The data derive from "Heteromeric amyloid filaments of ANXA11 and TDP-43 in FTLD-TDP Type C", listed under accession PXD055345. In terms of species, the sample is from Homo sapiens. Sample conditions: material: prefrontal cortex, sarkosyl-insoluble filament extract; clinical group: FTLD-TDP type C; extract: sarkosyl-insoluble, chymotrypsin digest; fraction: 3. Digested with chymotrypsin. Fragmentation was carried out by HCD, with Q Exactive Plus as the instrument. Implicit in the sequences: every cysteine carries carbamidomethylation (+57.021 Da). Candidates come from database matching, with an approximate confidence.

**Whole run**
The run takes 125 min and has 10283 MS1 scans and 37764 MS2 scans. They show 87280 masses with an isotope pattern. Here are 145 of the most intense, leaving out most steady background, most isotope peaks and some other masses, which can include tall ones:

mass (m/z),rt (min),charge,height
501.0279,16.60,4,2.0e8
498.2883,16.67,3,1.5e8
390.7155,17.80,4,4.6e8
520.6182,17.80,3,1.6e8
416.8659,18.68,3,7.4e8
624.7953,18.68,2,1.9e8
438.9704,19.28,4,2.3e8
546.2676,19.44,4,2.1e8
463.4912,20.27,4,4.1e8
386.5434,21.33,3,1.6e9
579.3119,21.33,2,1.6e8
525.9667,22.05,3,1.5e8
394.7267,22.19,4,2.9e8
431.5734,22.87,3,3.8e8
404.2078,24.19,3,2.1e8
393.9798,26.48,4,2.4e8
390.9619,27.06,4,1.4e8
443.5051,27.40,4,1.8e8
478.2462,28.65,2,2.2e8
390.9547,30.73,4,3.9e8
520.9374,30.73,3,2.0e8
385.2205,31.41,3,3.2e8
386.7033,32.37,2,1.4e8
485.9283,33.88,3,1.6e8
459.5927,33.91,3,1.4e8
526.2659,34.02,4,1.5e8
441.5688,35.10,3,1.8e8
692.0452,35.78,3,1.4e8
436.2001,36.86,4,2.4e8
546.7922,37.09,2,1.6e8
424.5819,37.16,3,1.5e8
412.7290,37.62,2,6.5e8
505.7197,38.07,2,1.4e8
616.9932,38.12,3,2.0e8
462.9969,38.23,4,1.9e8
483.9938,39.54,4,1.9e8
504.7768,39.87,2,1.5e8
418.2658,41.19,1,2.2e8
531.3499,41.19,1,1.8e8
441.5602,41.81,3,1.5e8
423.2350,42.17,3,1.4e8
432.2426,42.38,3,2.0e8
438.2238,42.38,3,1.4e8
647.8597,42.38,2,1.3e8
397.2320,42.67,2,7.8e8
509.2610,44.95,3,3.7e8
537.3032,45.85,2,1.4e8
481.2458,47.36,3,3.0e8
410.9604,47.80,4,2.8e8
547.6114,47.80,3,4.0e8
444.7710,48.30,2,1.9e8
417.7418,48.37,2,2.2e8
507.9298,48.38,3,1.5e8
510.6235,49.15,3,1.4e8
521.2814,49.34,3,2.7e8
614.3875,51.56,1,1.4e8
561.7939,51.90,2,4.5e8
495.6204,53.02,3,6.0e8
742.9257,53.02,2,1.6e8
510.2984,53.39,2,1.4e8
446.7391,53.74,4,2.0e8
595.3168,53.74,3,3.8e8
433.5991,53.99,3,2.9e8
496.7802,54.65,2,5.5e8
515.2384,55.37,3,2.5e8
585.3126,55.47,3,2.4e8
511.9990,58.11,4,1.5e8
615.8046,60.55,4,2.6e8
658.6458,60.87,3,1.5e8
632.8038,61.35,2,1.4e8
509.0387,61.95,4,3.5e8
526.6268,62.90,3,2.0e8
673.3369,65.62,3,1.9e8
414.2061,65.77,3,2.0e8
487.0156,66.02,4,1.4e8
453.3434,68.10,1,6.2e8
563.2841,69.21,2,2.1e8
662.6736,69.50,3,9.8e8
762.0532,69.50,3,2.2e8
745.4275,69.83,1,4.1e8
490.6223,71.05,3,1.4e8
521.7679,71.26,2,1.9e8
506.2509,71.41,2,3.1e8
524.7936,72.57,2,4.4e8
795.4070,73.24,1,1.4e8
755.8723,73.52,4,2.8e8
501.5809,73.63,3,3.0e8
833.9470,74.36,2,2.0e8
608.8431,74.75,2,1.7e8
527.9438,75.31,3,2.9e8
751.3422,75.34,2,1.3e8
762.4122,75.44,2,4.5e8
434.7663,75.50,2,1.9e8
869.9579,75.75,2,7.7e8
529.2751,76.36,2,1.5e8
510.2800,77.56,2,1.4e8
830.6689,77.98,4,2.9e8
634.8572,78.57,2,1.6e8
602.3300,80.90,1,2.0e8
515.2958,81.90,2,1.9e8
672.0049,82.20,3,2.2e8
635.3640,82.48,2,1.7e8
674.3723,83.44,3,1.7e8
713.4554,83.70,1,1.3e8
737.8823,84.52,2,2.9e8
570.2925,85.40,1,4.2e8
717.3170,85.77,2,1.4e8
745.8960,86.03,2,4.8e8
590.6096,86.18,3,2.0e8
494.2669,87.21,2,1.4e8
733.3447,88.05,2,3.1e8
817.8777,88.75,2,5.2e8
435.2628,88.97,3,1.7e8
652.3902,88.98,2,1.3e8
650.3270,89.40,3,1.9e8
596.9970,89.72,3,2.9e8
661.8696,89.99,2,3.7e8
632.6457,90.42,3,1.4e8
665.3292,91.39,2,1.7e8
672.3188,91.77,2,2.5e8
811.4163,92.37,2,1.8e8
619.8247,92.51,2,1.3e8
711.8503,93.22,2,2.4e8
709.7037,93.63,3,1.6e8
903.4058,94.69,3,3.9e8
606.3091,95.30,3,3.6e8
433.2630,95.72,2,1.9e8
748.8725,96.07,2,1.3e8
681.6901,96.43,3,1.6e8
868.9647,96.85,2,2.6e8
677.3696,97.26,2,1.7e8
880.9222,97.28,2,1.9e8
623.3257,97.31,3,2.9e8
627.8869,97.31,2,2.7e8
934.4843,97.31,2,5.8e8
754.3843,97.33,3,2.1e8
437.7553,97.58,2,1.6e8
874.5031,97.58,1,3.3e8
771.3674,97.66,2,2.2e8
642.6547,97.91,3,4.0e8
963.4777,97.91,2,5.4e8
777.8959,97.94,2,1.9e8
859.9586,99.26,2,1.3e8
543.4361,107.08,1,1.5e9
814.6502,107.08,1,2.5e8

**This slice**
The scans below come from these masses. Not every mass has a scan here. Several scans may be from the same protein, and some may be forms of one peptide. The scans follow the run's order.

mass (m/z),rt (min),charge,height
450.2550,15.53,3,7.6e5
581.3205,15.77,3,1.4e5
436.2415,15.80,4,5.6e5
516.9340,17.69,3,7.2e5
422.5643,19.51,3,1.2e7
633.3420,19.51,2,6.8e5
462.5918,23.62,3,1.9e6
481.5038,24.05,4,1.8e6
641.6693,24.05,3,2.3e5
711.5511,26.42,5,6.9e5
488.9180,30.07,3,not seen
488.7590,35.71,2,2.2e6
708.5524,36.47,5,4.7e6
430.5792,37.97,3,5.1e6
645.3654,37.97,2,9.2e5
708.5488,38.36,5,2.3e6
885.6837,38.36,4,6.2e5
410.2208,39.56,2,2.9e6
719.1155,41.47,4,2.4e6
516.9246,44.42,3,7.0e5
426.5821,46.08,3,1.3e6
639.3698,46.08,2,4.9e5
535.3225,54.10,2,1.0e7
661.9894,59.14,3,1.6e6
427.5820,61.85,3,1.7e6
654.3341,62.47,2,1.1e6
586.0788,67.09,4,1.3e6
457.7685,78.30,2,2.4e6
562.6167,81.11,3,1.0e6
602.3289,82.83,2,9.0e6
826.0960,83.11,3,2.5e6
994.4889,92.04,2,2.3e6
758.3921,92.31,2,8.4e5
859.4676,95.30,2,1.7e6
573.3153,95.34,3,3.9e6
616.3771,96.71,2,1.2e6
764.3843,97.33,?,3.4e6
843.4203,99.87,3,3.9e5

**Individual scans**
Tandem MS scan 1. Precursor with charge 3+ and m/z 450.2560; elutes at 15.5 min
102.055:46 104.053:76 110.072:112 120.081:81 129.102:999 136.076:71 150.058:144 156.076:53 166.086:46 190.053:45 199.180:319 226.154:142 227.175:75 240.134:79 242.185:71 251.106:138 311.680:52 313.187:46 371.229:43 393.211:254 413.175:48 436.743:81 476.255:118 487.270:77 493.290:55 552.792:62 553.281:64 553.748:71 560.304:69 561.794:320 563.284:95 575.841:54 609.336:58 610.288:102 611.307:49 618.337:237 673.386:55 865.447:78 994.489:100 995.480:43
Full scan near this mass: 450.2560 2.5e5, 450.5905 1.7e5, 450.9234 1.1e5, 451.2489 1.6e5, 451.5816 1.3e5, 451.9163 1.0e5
Peak assignments:
102.055  Imm-E
104.053  Imm-M
150.058  y1
199.180  a2
227.175  b2
251.106  y2
313.187  internal KSP
371.229  internal LKE
476.255  y4
552.792  y10-H2O(2+)
553.281  y10-NH3(2+)
561.794  y10(2+)
563.284  y5
609.336  y11-H2O(2+)
618.337  y11(2+)
865.447  y8
994.489  y9
Top candidate: ILKESSKSPKTM
Estimated confidence: 0.99
Protein: Rho guanine nucleotide exchange factor 6 (ARHGEF6, Q15052)

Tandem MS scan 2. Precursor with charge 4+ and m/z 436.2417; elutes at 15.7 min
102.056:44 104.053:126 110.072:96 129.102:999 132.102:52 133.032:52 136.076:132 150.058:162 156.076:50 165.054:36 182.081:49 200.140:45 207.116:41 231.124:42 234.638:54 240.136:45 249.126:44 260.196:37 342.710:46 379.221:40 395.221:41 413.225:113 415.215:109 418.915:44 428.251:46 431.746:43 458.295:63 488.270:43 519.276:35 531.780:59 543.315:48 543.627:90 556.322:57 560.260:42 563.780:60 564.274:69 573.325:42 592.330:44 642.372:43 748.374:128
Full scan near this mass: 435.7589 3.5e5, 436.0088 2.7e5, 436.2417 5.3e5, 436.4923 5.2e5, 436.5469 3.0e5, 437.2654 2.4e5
Peak assignments:
102.056  Imm-E
104.053  Imm-M
110.072  Imm-H
150.058  y1
249.126  y2
431.746  p-H2O(4+)
519.276  b9(2+)
543.627  y14(3+)
Top candidate: IKKHQAAMEKEAKVM
Estimated confidence: 0.85
Protein: Serine/threonine-protein kinase TAO1 (TAOK1, Q7L7X3)

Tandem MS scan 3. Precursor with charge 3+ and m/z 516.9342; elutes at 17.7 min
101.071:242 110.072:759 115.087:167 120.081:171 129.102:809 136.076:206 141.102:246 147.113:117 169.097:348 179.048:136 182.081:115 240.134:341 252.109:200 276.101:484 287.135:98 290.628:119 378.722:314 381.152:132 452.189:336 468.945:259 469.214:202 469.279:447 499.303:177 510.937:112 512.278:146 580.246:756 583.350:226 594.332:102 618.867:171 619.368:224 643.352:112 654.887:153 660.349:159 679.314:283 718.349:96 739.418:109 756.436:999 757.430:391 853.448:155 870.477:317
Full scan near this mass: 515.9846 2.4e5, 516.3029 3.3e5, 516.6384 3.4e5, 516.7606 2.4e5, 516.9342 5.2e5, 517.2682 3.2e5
Peak assignments:
101.071  Imm-Q
110.072  Imm-H
252.109  b2
290.628  b5(2+)
378.722  y6(2+)
381.152  b3
452.189  b4
580.246  b5
679.314  b6
756.436  y6
853.448  y7-NH3
870.477  y7
Top candidate: HNEAQVNPERKNL
Estimated confidence: 0.99
Protein: T-complex protein 1 subunit alpha (TCP1, P17987)

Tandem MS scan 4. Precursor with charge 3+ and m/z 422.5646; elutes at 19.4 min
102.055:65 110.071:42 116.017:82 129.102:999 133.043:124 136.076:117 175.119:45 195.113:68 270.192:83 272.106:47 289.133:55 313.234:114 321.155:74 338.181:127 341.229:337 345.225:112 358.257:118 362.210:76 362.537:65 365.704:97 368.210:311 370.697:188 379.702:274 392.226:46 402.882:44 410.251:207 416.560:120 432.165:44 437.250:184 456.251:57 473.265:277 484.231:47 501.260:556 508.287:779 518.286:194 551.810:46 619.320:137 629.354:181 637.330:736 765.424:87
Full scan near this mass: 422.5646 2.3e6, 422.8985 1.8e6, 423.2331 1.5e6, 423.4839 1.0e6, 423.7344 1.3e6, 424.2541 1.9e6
Peak assignments:
102.055  Imm-E
133.043  Imm-C(cam)
136.076  Imm-Y
270.192  b2
289.133  internal CK
313.234  a3
321.155  y2-NH3
338.181  y2
341.229  b3
370.697  b6-H2O(2+)
379.702  b6(2+)
416.560  p-H2O(3+)
437.250  y3
473.265  a4
484.231  b4-NH3
501.260  b4
508.287  y4
619.320  y5-H2O
629.354  b5
637.330  y5
765.424  y6
Top candidate: RLACKEAVRY
Estimated confidence: 0.99
Protein: T-complex protein 1 subunit alpha (TCP1, P17987)

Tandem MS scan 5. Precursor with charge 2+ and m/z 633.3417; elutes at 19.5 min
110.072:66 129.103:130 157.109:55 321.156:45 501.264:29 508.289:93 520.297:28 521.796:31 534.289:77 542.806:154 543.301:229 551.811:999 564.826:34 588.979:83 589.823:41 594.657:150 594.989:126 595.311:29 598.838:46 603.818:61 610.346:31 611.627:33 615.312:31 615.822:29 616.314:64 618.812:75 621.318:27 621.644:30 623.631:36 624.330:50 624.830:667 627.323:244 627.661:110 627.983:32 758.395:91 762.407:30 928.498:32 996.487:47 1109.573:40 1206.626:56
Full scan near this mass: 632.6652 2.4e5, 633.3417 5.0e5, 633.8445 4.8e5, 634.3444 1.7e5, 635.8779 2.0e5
Peak assignments:
321.156  y2-NH3
501.264  b4
508.289  y4
534.289  b9-NH3(2+)
542.806  b9(2+)
624.330  p-H2O(2+)
624.830  p-NH3(2+)
758.395  b6
928.498  b8
996.487  y8
1109.573  y9
Top candidate: RLACKEAVRY
Estimated confidence: 0.99
Protein: T-complex protein 1 subunit alpha (TCP1, P17987)

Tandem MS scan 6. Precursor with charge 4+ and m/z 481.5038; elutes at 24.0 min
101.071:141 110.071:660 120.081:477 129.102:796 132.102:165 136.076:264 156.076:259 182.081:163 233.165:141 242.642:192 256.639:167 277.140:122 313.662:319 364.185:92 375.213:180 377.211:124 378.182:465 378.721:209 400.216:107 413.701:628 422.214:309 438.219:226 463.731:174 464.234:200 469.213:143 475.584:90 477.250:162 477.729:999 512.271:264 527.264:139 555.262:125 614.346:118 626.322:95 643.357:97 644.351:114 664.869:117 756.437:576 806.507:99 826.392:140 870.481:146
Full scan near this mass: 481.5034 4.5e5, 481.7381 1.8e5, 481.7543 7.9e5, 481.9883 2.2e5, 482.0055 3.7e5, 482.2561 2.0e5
Against scan 3, the neutral mass is about 374.21 Da heavier. Shared peaks include that scan's y6, y6(2+) and y7. Shifted by that mass, divided by the ion's charge: scan 3's b2 to 626.322 (b5 here), b4 to 826.392 (b7 here), b5(2+) to 477.729 (b8(2+) here).
Peak assignments:
101.071  Imm-Q
110.071  Imm-H
120.081  Imm-F
132.102  y1
256.639  b4(2+)
313.662  b5(2+)
375.213  b3
378.182  b6(2+)
378.721  y6(2+)
413.701  b7(2+)
422.214  b11(3+)
469.213  b8-NH3(2+)
477.250  p-NH3(4+)
477.729  b8(2+)
512.271  b4
527.264  b9(2+)
626.322  b5
756.437  y6
826.392  b7
870.481  y7
Top candidate: RAFHNEAQVNPERKNL
Estimated confidence: 0.99
Protein: T-complex protein 1 subunit alpha (TCP1, P17987)

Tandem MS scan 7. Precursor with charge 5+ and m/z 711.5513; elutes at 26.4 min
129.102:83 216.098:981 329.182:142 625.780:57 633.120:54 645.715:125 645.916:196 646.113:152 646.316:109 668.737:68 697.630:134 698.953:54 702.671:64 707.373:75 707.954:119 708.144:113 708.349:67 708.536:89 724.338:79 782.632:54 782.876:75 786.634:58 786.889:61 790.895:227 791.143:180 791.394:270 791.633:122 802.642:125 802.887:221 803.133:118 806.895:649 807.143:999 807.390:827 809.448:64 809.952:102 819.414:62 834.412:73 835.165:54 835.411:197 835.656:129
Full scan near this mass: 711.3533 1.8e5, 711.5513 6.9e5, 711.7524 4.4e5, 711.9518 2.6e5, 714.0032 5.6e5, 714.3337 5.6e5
Peak assignments:
216.098  b2
329.182  b3
645.715  y29(5+)
645.916  y29(5+) iso1
646.113  y29(5+) iso2
646.316  y29(5+) iso3
707.954  p-NH3(5+)
724.338  y6
809.448  y15(2+)
809.952  y15(2+) iso1
Top candidate: TNLPQGSREHEEAENNEGGKKKPVQAPRM[+15.9949]GTF picked at isotope +1
Estimated confidence: 0.55
Protein: Solute carrier family 12 member 5 (SLC12A5, Q9H2X9), if the peptide is right

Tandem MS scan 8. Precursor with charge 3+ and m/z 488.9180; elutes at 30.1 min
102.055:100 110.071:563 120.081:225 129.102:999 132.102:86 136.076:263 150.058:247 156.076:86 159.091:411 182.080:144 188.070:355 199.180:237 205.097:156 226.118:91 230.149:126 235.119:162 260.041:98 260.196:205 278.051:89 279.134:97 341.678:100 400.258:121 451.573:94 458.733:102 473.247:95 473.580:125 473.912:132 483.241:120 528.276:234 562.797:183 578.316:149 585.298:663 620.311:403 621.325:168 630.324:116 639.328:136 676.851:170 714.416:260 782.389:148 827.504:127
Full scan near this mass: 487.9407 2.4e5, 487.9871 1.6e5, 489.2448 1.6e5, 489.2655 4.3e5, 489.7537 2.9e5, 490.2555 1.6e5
Peak assignments:
102.055  Imm-E
110.071  Imm-H
159.091  Imm-W
205.097  y1
341.678  b6(2+)
458.733  b8(2+)
528.276  b4
585.298  b5
621.325  b11-H2O(2+)
630.324  b11(2+)
782.389  y6
Top candidate: RLEEGPPHTKNW picked at isotope +1
Estimated confidence: 0.90
Protein: Solute carrier family 12 member 5 (SLC12A5, Q9H2X9) (or a close relative)

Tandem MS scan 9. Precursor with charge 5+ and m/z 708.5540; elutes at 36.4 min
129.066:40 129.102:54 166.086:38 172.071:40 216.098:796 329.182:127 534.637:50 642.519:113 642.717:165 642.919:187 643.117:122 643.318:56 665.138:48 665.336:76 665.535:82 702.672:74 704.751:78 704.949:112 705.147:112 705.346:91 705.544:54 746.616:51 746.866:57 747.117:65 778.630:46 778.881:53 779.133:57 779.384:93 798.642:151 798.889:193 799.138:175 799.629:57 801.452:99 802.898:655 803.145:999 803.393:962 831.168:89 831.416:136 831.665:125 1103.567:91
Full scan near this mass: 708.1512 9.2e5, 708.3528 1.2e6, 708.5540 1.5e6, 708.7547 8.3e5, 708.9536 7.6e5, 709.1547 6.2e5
Peak assignments:
166.086  y1
216.098  b2
329.182  b3
534.637  y15(3+)
642.519  y29(5+)
642.717  y29(5+) iso1
642.919  y29(5+) iso2
643.117  y29(5+) iso3
665.138  y30(5+)
665.336  y30(5+) iso1
665.535  y30(5+) iso2
704.751  p-NH3(5+)
704.949  p-NH3(5+) iso1
705.147  p-NH3(5+) iso2
705.346  p-NH3(5+) iso3
779.384  y7
801.452  y15(2+)
1103.567  y10
Top candidate: TNLPQGSREHEEAENNEGGKKKPVQAPRMGTF picked at isotope +2
Estimated confidence: 0.60
Protein: Solute carrier family 12 member 5 (SLC12A5, Q9H2X9), if the peptide is right

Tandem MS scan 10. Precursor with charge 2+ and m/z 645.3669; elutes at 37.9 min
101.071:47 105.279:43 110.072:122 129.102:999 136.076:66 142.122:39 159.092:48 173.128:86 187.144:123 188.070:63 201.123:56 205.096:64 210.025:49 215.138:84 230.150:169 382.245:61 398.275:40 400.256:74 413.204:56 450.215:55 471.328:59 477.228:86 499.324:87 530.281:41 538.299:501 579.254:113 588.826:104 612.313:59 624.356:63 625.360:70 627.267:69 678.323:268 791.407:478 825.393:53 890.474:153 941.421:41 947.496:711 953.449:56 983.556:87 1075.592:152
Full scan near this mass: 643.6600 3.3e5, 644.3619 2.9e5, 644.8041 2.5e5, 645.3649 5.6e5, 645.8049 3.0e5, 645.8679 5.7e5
Peak assignments:
187.144  a2
215.138  b2
230.150  internal TK
382.245  b4-H2O
398.275  internal KGVI
400.256  b4
450.215  y4
471.328  a5
499.324  b5
538.299  y10(2+)
579.254  y5
588.826  y11(2+)
678.323  y6
791.407  y7
890.474  y8
947.496  y9
1075.592  y10
Top candidate: LTKGVIVERSGM
Estimated confidence: 0.99
Protein: Solute carrier family 12 member 5 (SLC12A5, Q9H2X9)

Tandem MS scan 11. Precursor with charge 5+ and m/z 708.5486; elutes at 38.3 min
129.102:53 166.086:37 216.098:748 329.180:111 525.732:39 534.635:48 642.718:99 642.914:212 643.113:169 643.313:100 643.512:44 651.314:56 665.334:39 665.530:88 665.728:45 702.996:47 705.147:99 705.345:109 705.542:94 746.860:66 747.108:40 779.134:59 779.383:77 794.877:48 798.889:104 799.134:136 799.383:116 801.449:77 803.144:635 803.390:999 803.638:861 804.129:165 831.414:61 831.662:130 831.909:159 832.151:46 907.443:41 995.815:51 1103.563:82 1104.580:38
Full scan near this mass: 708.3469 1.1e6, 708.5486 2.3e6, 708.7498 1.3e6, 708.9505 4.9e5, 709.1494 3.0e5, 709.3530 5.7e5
Peak assignments:
166.086  y1
216.098  b2
329.180  b3
534.635  y15(3+)
665.334  y30(5+)
665.530  y30(5+) iso1
665.728  y30(5+) iso2
779.383  y7
801.449  y15(2+)
907.443  y8
1103.563  y10
Top candidate: TNLPQGSREHEEAEN[+0.9840]NEGGKKKPVQAPRMGTF picked at isotope +1
Estimated confidence: 0.25
Alternative assignments: TNLPQGSREHEEAENN[+0.9840]EGGKKKPVQAPRMGTF picked at isotope +1, 0.25; TNLPQ[+0.9840]GSREHEEAENNEGGKKKPVQAPRMGTF picked at isotope +1, 0.05
Protein: Solute carrier family 12 member 5 (SLC12A5, Q9H2X9), if the peptide is right

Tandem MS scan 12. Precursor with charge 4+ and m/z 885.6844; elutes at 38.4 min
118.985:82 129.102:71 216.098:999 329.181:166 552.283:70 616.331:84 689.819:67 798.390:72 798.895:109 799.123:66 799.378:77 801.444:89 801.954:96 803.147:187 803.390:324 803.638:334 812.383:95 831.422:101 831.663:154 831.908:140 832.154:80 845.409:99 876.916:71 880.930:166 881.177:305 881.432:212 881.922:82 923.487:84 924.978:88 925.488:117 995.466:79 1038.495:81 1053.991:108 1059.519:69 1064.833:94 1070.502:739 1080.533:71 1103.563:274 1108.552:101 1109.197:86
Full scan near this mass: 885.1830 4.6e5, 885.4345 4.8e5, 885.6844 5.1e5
Peak assignments:
216.098  b2
329.181  b3
552.283  y10(2+)
616.331  y11(2+)
689.819  b12(2+)
801.444  y15(2+)
812.383  b22(3+)
880.930  p-NH3(4+)
881.177  p-NH3(4+) iso1
881.432  p-NH3(4+) iso2
923.487  y17(2+)
995.466  y27(3+)
1070.502  y29(3+)
1080.533  y20(2+)
1103.563  y10
Top candidate: TNLPQGSREHEEAENN[+0.9840]EGGKKKPVQAPRMGTF picked at isotope +2
Estimated confidence: 0.65
Alternative assignments: TNLPQGSREHEEAEN[+0.9840]NEGGKKKPVQAPRMGTF picked at isotope +2, 0.25
Protein: Solute carrier family 12 member 5 (SLC12A5, Q9H2X9)

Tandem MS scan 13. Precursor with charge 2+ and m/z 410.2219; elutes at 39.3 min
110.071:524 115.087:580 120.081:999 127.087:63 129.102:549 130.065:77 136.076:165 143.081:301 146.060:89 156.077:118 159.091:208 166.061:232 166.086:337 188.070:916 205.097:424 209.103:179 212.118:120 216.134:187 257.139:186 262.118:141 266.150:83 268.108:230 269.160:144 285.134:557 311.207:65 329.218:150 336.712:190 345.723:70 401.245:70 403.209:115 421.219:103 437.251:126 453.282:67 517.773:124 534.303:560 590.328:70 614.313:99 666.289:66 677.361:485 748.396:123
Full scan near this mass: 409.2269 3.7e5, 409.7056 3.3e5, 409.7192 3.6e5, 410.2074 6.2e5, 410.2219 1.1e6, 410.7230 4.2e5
Peak assignments:
115.087  a2
143.081  b2
159.091  Imm-W
205.097  y1
262.118  y2
311.207  internal SKI-H2O
329.218  internal SKI
453.282  b5-H2O
590.328  y5
677.361  y6
748.396  y7
Top candidate: AASKISGW
Estimated confidence: 0.99
Protein: Protein NDRG1 (NDRG1, Q92597)

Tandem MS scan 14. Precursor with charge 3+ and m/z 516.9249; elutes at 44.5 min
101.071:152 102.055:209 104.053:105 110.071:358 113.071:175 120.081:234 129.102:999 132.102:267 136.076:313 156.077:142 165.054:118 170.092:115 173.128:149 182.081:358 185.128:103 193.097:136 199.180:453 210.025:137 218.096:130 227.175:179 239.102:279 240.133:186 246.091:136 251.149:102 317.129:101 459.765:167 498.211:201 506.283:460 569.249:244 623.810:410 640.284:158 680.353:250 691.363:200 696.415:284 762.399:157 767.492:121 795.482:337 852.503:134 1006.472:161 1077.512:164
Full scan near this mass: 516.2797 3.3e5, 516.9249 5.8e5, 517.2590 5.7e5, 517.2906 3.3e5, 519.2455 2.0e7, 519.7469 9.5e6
Peak assignments:
101.071  Imm-Q
102.055  Imm-E
104.053  Imm-M
110.071  Imm-H
199.180  a2
227.175  b2
317.129  internal NMA
506.283  y4
691.363  y6
762.399  y7
1006.472  y9
1077.512  y10
Top candidate: ILNMADEAGQPHRP
Estimated confidence: 0.90
Protein: RING finger protein 141 (RNF141, Q8WVD5)

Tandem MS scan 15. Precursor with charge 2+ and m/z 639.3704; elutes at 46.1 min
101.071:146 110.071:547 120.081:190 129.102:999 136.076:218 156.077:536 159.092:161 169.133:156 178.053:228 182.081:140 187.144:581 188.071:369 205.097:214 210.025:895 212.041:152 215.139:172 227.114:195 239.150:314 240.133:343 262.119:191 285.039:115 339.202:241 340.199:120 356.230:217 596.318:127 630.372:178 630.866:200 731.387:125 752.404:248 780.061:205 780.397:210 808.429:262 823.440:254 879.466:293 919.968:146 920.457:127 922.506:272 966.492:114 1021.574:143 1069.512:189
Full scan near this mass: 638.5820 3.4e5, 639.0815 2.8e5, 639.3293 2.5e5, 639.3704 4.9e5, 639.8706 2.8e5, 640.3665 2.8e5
Peak assignments:
101.071  a1
110.071  Imm-H
156.077  y1
227.114  y2
239.150  b2-H2O
240.133  b2-NH3
339.202  b3-NH3
340.199  y3
356.230  b3
596.318  y6
630.372  p-H2O(2+)
752.404  y8
823.440  y9
922.506  y10
1021.574  y11
Top candidate: QKVVAGVANALAH
Estimated confidence: 0.99
Protein: Hemoglobin subunit beta (HBB, P68871) (or a close relative)

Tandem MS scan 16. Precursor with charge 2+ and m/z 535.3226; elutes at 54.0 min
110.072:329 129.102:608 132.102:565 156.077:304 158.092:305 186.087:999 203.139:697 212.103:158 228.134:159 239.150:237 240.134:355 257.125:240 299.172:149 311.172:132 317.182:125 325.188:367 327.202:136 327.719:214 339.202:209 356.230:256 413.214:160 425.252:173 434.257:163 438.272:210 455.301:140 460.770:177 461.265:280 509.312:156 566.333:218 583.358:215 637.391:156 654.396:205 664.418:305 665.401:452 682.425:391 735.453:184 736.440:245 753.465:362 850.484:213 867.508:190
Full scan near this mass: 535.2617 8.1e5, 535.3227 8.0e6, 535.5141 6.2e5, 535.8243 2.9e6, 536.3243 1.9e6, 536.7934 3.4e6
Peak assignments:
132.102  y1
158.092  internal AN-CO
186.087  internal AN
203.139  y2
228.134  internal VAG
239.150  b2-H2O
240.134  b2-NH3
257.125  internal ANA
299.172  y3-H2O
317.182  y3
327.202  internal VVAG
339.202  b3-NH3
356.230  b3
425.252  b9-H2O(2+)
434.257  b9(2+)
438.272  b4-NH3
455.301  b4
460.770  b10-H2O(2+)
461.265  b10-NH3(2+)
509.312  b5-NH3
566.333  b6-NH3
583.358  b6
664.418  b7-H2O
665.401  b7-NH3
682.425  b7
735.453  b8-H2O
736.440  b8-NH3
753.465  b8
850.484  b9-NH3
867.508  b9
Top candidate: QKVVAGVANAL
Estimated confidence: 0.99
Protein: Hemoglobin subunit beta (HBB, P68871) (or a close relative)

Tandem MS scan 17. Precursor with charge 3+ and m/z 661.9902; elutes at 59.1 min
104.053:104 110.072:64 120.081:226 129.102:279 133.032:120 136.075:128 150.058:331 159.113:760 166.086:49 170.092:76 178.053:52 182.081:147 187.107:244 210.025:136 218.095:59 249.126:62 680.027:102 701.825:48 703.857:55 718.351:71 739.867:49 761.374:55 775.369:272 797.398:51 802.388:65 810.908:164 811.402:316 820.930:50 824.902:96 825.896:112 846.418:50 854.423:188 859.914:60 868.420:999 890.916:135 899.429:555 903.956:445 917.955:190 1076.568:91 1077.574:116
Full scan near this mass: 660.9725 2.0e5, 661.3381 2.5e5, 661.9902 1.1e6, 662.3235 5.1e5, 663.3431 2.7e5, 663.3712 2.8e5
Peak assignments:
104.053  Imm-M
120.081  Imm-F
150.058  y1
159.113  a2
187.107  b2
249.126  y2
703.857  b13(2+)
739.867  y13(2+)
802.388  b15-H2O(2+)
811.402  b15(2+)
825.896  y15(2+)
859.914  b16-NH3(2+)
868.420  b16(2+)
890.916  y16-NH3(2+)
899.429  y16(2+)
917.955  b17(2+)
Top candidate: SVFGDRSTGETIRSQNVM
Estimated confidence: 0.90
Protein: T-complex protein 1 subunit alpha (TCP1, P17987)

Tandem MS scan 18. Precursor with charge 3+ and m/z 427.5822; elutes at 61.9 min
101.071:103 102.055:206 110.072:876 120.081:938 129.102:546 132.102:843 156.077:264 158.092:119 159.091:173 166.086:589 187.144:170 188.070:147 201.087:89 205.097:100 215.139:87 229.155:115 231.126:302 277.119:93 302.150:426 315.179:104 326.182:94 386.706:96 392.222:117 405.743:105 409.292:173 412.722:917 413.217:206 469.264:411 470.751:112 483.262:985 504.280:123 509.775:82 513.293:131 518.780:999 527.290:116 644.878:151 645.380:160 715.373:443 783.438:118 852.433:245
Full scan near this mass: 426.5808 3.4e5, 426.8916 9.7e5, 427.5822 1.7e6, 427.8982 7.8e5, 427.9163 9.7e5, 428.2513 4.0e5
Peak assignments:
102.055  Imm-E
110.072  Imm-H
120.081  b2-NH3(2+)
132.102  y1
483.262  b9(2+)
504.280  y10-H2O(2+)
509.775  b10-H2O(2+)
518.780  b10(2+)
715.373  b7
852.433  b8
Top candidate: VRETTAGHLALL
Estimated confidence: 0.99
Protein: Solute carrier family 12 member 5 (SLC12A5, Q9H2X9)

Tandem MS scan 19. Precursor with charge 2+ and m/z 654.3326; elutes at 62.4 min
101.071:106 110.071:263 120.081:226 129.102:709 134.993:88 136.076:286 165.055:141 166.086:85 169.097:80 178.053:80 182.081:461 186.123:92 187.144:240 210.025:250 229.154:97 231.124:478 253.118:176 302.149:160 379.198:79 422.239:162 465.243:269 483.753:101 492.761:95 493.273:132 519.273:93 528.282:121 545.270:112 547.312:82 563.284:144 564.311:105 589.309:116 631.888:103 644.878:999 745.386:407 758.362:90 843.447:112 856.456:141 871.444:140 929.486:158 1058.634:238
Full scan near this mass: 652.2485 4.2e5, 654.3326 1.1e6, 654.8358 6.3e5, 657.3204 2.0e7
Peak assignments:
101.071  Imm-Q
120.081  Imm-F
136.076  Imm-Y
169.097  b2-NH3
182.081  y1
186.123  b2
253.118  y2
379.198  b7(2+)
422.239  internal PPVQ
483.753  b9-H2O(2+)
492.761  b9(2+)
493.273  internal PPVQA
519.273  b10-H2O(2+)
528.282  b10(2+)
545.270  b5-H2O
563.284  b5
564.311  internal PPVQAA
745.386  y7
856.456  b8
Top candidate: GKEFTPPVQAAY
Estimated confidence: 0.99
Protein: Hemoglobin subunit beta (HBB, P68871) (or a close relative)

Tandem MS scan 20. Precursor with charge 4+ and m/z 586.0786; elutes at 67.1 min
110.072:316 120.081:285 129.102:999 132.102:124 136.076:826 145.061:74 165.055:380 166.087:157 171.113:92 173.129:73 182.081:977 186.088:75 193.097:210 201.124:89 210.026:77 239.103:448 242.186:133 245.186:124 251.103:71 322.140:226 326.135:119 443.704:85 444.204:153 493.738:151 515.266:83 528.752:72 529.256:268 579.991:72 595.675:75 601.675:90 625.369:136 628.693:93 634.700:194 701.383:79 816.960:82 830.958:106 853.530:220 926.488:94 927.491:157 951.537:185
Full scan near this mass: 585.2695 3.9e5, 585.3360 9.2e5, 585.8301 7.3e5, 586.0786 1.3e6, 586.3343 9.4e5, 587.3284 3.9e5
Peak assignments:
110.072  Imm-H
136.076  Imm-Y
145.061  internal SG
173.129  internal IS-CO
182.081  y1
186.088  internal NA
201.124  internal IS
239.103  y2
242.186  b2
326.135  y3
601.675  b16(3+)
625.369  b11-H2O(2+)
634.700  b17(3+)
951.537  b17(2+)
Top candidate: LKNADELVKQKIHPTSVISGY picked at isotope +1
Estimated confidence: 0.90
Protein: T-complex protein 1 subunit alpha (TCP1, P17987)

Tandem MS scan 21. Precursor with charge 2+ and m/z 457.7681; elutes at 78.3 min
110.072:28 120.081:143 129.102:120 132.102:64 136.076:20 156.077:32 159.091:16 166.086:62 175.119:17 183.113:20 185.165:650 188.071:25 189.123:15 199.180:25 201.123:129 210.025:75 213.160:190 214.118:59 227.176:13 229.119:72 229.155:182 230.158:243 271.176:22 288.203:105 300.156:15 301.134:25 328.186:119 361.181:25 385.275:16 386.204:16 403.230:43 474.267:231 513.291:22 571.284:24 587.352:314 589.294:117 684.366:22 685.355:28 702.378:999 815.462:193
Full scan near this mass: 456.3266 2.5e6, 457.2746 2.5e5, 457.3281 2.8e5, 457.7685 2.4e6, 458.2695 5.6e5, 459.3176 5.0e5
Peak assignments:
132.102  y1
185.165  a2
201.123  internal LD-CO
213.160  b2
229.119  internal LD
271.176  y2-NH3
288.203  y2
300.156  internal DLA
328.186  b3
386.204  y3-NH3
403.230  y3
474.267  y4
587.352  y5
684.366  y6-H2O
685.355  y6-NH3
702.378  y6
815.462  y7
Top candidate: VLDLADRL
Estimated confidence: 0.99
Protein: E3 ubiquitin-protein ligase MARCHF5 (MARCHF5, Q9NX47)

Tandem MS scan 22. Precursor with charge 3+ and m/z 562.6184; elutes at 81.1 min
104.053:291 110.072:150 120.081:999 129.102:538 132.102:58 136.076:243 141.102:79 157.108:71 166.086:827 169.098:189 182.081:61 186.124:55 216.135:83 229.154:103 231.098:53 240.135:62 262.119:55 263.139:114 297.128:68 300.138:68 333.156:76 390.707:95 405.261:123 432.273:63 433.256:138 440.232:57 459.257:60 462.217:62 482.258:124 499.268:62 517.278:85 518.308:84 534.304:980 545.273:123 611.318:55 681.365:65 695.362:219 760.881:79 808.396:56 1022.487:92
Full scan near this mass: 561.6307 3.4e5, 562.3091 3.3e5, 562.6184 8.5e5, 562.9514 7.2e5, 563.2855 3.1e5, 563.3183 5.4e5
Peak assignments:
104.053  Imm-M
120.081  Imm-F
136.076  Imm-Y
141.102  internal AP-CO
166.086  y1
169.098  internal AP
216.135  b2
240.135  internal APA
297.128  y2
300.138  internal PAM
459.257  b4
462.217  b7(2+)
611.318  b10(2+)
695.362  b12(2+)
760.881  b13(2+)
808.396  b6
1022.487  b8
Top candidate: SKKDWYDVKAPAMF
Estimated confidence: 0.99
Protein: Small ribosomal subunit protein eS1 (RPS3A, P61247)

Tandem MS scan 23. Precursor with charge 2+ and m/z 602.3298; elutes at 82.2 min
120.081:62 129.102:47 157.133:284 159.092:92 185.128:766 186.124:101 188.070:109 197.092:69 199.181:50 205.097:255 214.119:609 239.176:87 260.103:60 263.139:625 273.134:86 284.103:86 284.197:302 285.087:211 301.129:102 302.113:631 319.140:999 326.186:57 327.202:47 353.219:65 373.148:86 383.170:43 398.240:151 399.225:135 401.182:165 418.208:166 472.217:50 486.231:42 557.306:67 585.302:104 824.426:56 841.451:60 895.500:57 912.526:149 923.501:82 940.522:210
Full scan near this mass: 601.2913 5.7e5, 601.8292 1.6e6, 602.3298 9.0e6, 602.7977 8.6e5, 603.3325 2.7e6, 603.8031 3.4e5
Peak assignments:
120.081  Imm-F
263.139  y2
824.426  b8-NH3
841.451  b8
912.526  a9
923.501  b9-NH3
940.522  b9
Top candidate: QAISRDGIVPF picked at isotope +1
Estimated confidence: 0.30
Alternative assignments: KVNGTQVNVPF picked at isotope +1, 0.20
Protein: Solute carrier family 12 member 5 (SLC12A5, Q9H2X9), if the peptide is right

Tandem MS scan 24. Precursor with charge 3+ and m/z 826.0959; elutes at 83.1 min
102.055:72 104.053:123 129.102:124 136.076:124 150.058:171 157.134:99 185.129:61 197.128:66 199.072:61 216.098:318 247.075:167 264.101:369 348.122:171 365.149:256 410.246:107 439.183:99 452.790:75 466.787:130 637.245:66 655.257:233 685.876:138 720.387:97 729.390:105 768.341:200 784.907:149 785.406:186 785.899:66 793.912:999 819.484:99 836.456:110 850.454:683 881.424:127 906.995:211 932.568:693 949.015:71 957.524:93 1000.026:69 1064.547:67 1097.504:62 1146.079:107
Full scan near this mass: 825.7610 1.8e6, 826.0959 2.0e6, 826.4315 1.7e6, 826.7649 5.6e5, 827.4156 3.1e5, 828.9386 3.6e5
Peak assignments: none made
Top candidate: no peptide assigned

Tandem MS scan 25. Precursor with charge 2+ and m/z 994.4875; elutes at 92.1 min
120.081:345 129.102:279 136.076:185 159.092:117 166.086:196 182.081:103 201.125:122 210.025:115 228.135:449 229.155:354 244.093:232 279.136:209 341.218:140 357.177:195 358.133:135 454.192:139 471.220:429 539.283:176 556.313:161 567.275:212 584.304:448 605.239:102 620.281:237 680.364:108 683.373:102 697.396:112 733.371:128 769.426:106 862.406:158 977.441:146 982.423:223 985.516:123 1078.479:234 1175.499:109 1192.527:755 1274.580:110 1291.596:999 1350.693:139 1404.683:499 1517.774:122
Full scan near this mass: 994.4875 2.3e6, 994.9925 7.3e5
Peak assignments:
228.135  b2
244.093  internal NE
341.218  internal NLI
357.177  b3
454.192  b4-NH3
471.220  b4
556.313  a5
567.275  b5-NH3
584.304  b5
620.281  y5
680.364  b6-NH3
697.396  b6
733.371  y6
862.406  y7
977.441  y8
1078.479  y9
1175.499  y10-NH3
1192.527  y10
1274.580  y11-NH3
1291.596  y11
1350.693  b12-H2O
1404.683  y12
1517.774  y13
Top candidate: INENLIVNTDELGRDCL
Estimated confidence: 0.99
Protein: T-complex protein 1 subunit alpha (TCP1, P17987)

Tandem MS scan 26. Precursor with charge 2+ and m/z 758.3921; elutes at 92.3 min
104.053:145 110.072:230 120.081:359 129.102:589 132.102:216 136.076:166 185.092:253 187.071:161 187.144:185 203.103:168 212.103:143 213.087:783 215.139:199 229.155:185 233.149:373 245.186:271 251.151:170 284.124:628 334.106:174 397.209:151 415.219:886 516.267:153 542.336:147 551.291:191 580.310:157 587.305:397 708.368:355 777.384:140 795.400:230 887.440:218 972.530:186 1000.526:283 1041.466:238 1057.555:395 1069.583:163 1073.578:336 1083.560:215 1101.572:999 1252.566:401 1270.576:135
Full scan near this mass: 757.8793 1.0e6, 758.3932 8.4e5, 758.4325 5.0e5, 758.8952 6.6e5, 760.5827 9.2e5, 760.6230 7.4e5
Peak assignments:
132.102  y1
284.124  internal PDA
397.209  y4-H2O
415.219  y4
516.267  y5
551.291  b9(2+)
887.440  b7
972.530  a8
1000.526  b8
1073.578  a9
1083.560  b9-H2O
1101.572  b9
Top candidate: TRLEICNLTPDAL
Estimated confidence: 0.90
Protein: Calpain-1 catalytic subunit (CAPN1, P07384)

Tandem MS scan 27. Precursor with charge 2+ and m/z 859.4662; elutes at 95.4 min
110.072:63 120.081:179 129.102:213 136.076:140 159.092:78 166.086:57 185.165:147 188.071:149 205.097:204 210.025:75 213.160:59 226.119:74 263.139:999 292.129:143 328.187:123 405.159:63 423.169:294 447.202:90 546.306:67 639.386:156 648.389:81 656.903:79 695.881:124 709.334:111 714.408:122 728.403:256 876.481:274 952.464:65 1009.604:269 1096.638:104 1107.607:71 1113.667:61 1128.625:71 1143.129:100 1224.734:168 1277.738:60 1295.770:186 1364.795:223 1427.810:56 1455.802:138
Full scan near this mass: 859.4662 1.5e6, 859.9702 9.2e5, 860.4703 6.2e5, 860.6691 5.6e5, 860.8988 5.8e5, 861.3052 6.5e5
Peak assignments:
120.081  Imm-F
166.086  y1
185.165  a2
213.160  b2
263.139  y2
328.187  b3
405.159  y3-H2O
423.169  y3
447.202  internal SKAC
546.306  y9(2+)
639.386  b12-H2O(2+)
648.389  b12(2+)
695.881  y12(2+)
709.334  y6
728.403  b13(2+)
1009.604  b9
1096.638  b10
1224.734  b11
1295.770  b12
1427.810  a13
1455.802  b13
Top candidate: VLDLADRLISKACPF
Estimated confidence: 0.99
Protein: E3 ubiquitin-protein ligase MARCHF5 (MARCHF5, Q9NX47)

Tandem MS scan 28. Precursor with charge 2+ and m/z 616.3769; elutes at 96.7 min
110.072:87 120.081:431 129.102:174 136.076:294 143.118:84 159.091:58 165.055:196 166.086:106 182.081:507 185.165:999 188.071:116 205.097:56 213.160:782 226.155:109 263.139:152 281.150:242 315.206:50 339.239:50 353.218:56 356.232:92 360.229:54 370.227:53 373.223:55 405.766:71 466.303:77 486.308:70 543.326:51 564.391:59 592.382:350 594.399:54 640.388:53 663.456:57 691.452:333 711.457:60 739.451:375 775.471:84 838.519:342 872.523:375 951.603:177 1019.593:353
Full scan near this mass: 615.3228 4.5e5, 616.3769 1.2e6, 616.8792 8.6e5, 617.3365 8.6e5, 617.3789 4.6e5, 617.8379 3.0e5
Peak assignments:
120.081  Imm-F
136.076  Imm-Y
182.081  y1
185.165  a2
213.160  b2
226.155  internal PK
263.139  y2-H2O
281.150  y2
339.239  internal PKL
353.218  internal GPVV
360.229  b3
373.223  internal FPK
486.308  internal FPKL
592.382  internal PKLGPV
775.471  y7
872.523  y8
951.603  b9
1019.593  y9
Top candidate: IVFPKLGPVVY
Estimated confidence: 0.99
Protein: E3 ubiquitin-protein ligase MARCHF5 (MARCHF5, Q9NX47)

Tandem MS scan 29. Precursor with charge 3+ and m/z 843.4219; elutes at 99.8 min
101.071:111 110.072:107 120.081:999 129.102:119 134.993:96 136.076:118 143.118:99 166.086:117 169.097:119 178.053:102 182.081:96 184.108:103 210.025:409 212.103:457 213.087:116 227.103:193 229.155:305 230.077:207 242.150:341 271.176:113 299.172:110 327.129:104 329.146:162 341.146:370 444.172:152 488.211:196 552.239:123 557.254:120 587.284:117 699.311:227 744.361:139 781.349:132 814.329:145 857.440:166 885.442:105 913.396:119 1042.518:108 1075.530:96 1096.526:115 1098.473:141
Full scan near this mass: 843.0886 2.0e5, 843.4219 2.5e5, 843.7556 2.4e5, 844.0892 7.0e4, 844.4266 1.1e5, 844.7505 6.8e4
Peak assignments: none made
Top candidate: no confident match

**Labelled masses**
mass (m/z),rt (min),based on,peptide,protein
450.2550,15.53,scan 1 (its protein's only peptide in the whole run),ILKESSKSPKTM,ARHGEF6 (rests on one peptide)
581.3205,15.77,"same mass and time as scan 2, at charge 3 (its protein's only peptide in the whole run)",IKKHQAAMEKEAKVM,TAOK1 (rests on one peptide)
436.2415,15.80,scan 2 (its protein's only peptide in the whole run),IKKHQAAMEKEAKVM,TAOK1 (rests on one peptide)
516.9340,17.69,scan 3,HNEAQVNPERKNL,TCP1
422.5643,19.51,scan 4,RLACKEAVRY,TCP1
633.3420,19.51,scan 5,RLACKEAVRY,TCP1
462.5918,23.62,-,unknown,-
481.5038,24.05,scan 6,RAFHNEAQVNPERKNL,TCP1
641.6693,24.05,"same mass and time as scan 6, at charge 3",RAFHNEAQVNPERKNL,TCP1
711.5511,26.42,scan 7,TNLPQGSREHEEAENNEGGKKKPVQAPRM[+15.9949]GTF picked at isotope +1 (uncertain),"SLC12A5, if the peptide is right"
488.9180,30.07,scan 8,RLEEGPPHTKNW picked at isotope +1,SLC12A5 (or a close relative)
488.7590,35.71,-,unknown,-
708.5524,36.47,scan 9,TNLPQGSREHEEAENNEGGKKKPVQAPRMGTF picked at isotope +2 (uncertain),"SLC12A5, if the peptide is right"
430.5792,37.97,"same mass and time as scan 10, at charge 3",LTKGVIVERSGM,SLC12A5
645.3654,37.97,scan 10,LTKGVIVERSGM,SLC12A5
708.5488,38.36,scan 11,TNLPQGSREHEEAEN[+0.9840]NEGGKKKPVQAPRMGTF picked at isotope +1 (only a guess),"SLC12A5, if the peptide is right"
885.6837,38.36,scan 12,TNLPQGSREHEEAENN[+0.9840]EGGKKKPVQAPRMGTF picked at isotope +2 (uncertain),SLC12A5
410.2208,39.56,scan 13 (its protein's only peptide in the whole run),AASKISGW,NDRG1 (rests on one peptide)
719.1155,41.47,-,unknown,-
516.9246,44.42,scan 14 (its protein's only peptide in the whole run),ILNMADEAGQPHRP,RNF141 (rests on one peptide)
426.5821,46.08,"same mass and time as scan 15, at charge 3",QKVVAGVANALAH,HBB (or a close relative)
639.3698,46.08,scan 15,QKVVAGVANALAH,HBB (or a close relative)
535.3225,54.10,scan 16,QKVVAGVANAL,HBB (or a close relative)
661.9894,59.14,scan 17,SVFGDRSTGETIRSQNVM,TCP1
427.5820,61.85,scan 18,VRETTAGHLALL,SLC12A5
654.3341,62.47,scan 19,GKEFTPPVQAAY,HBB (or a close relative)
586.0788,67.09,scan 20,LKNADELVKQKIHPTSVISGY picked at isotope +1,TCP1
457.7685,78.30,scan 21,VLDLADRL,MARCHF5
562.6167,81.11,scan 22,SKKDWYDVKAPAMF,RPS3A
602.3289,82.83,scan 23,QAISRDGIVPF picked at isotope +1 (only a guess),"SLC12A5, if the peptide is right"
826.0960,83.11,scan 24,unknown,-
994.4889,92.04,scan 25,INENLIVNTDELGRDCL,TCP1
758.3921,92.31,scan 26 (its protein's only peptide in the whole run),TRLEICNLTPDAL,CAPN1 (rests on one peptide)
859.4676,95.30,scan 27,VLDLADRLISKACPF,MARCHF5
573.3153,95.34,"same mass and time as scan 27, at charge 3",VLDLADRLISKACPF,MARCHF5
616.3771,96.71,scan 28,IVFPKLGPVVY,MARCHF5
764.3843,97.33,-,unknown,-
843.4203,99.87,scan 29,unknown,-

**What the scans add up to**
- Scans 3, 4, 5, 6, 17, 20 and 25: 6 peptides of T-complex protein 1 subunit alpha (TCP1, P17987). These scans cover residues 6-23, 101-148 and 468-483 of its 556 residues.
- Scans 8, 10, 12 and 18: 4 peptides of Solute carrier family 12 member 5 (SLC12A5, Q9H2X9). These scans cover residues 92-123, 386-397, 682-693 and 818-829 of its 1139 residues. 1 of the peptides could also come from a close relative. Scans 7, 9, 11 and 23 may belong here too.
- Scans 15, 16 and 19: 3 peptides of Hemoglobin subunit beta (HBB, P68871). These scans cover residues 120-144 of its 147 residues. 2 of the peptides could also come from a close relative.
- Scans 21, 27 and 28: 3 peptides of E3 ubiquitin-protein ligase MARCHF5 (MARCHF5, Q9NX47). These scans cover residues 74-99 of its 278 residues.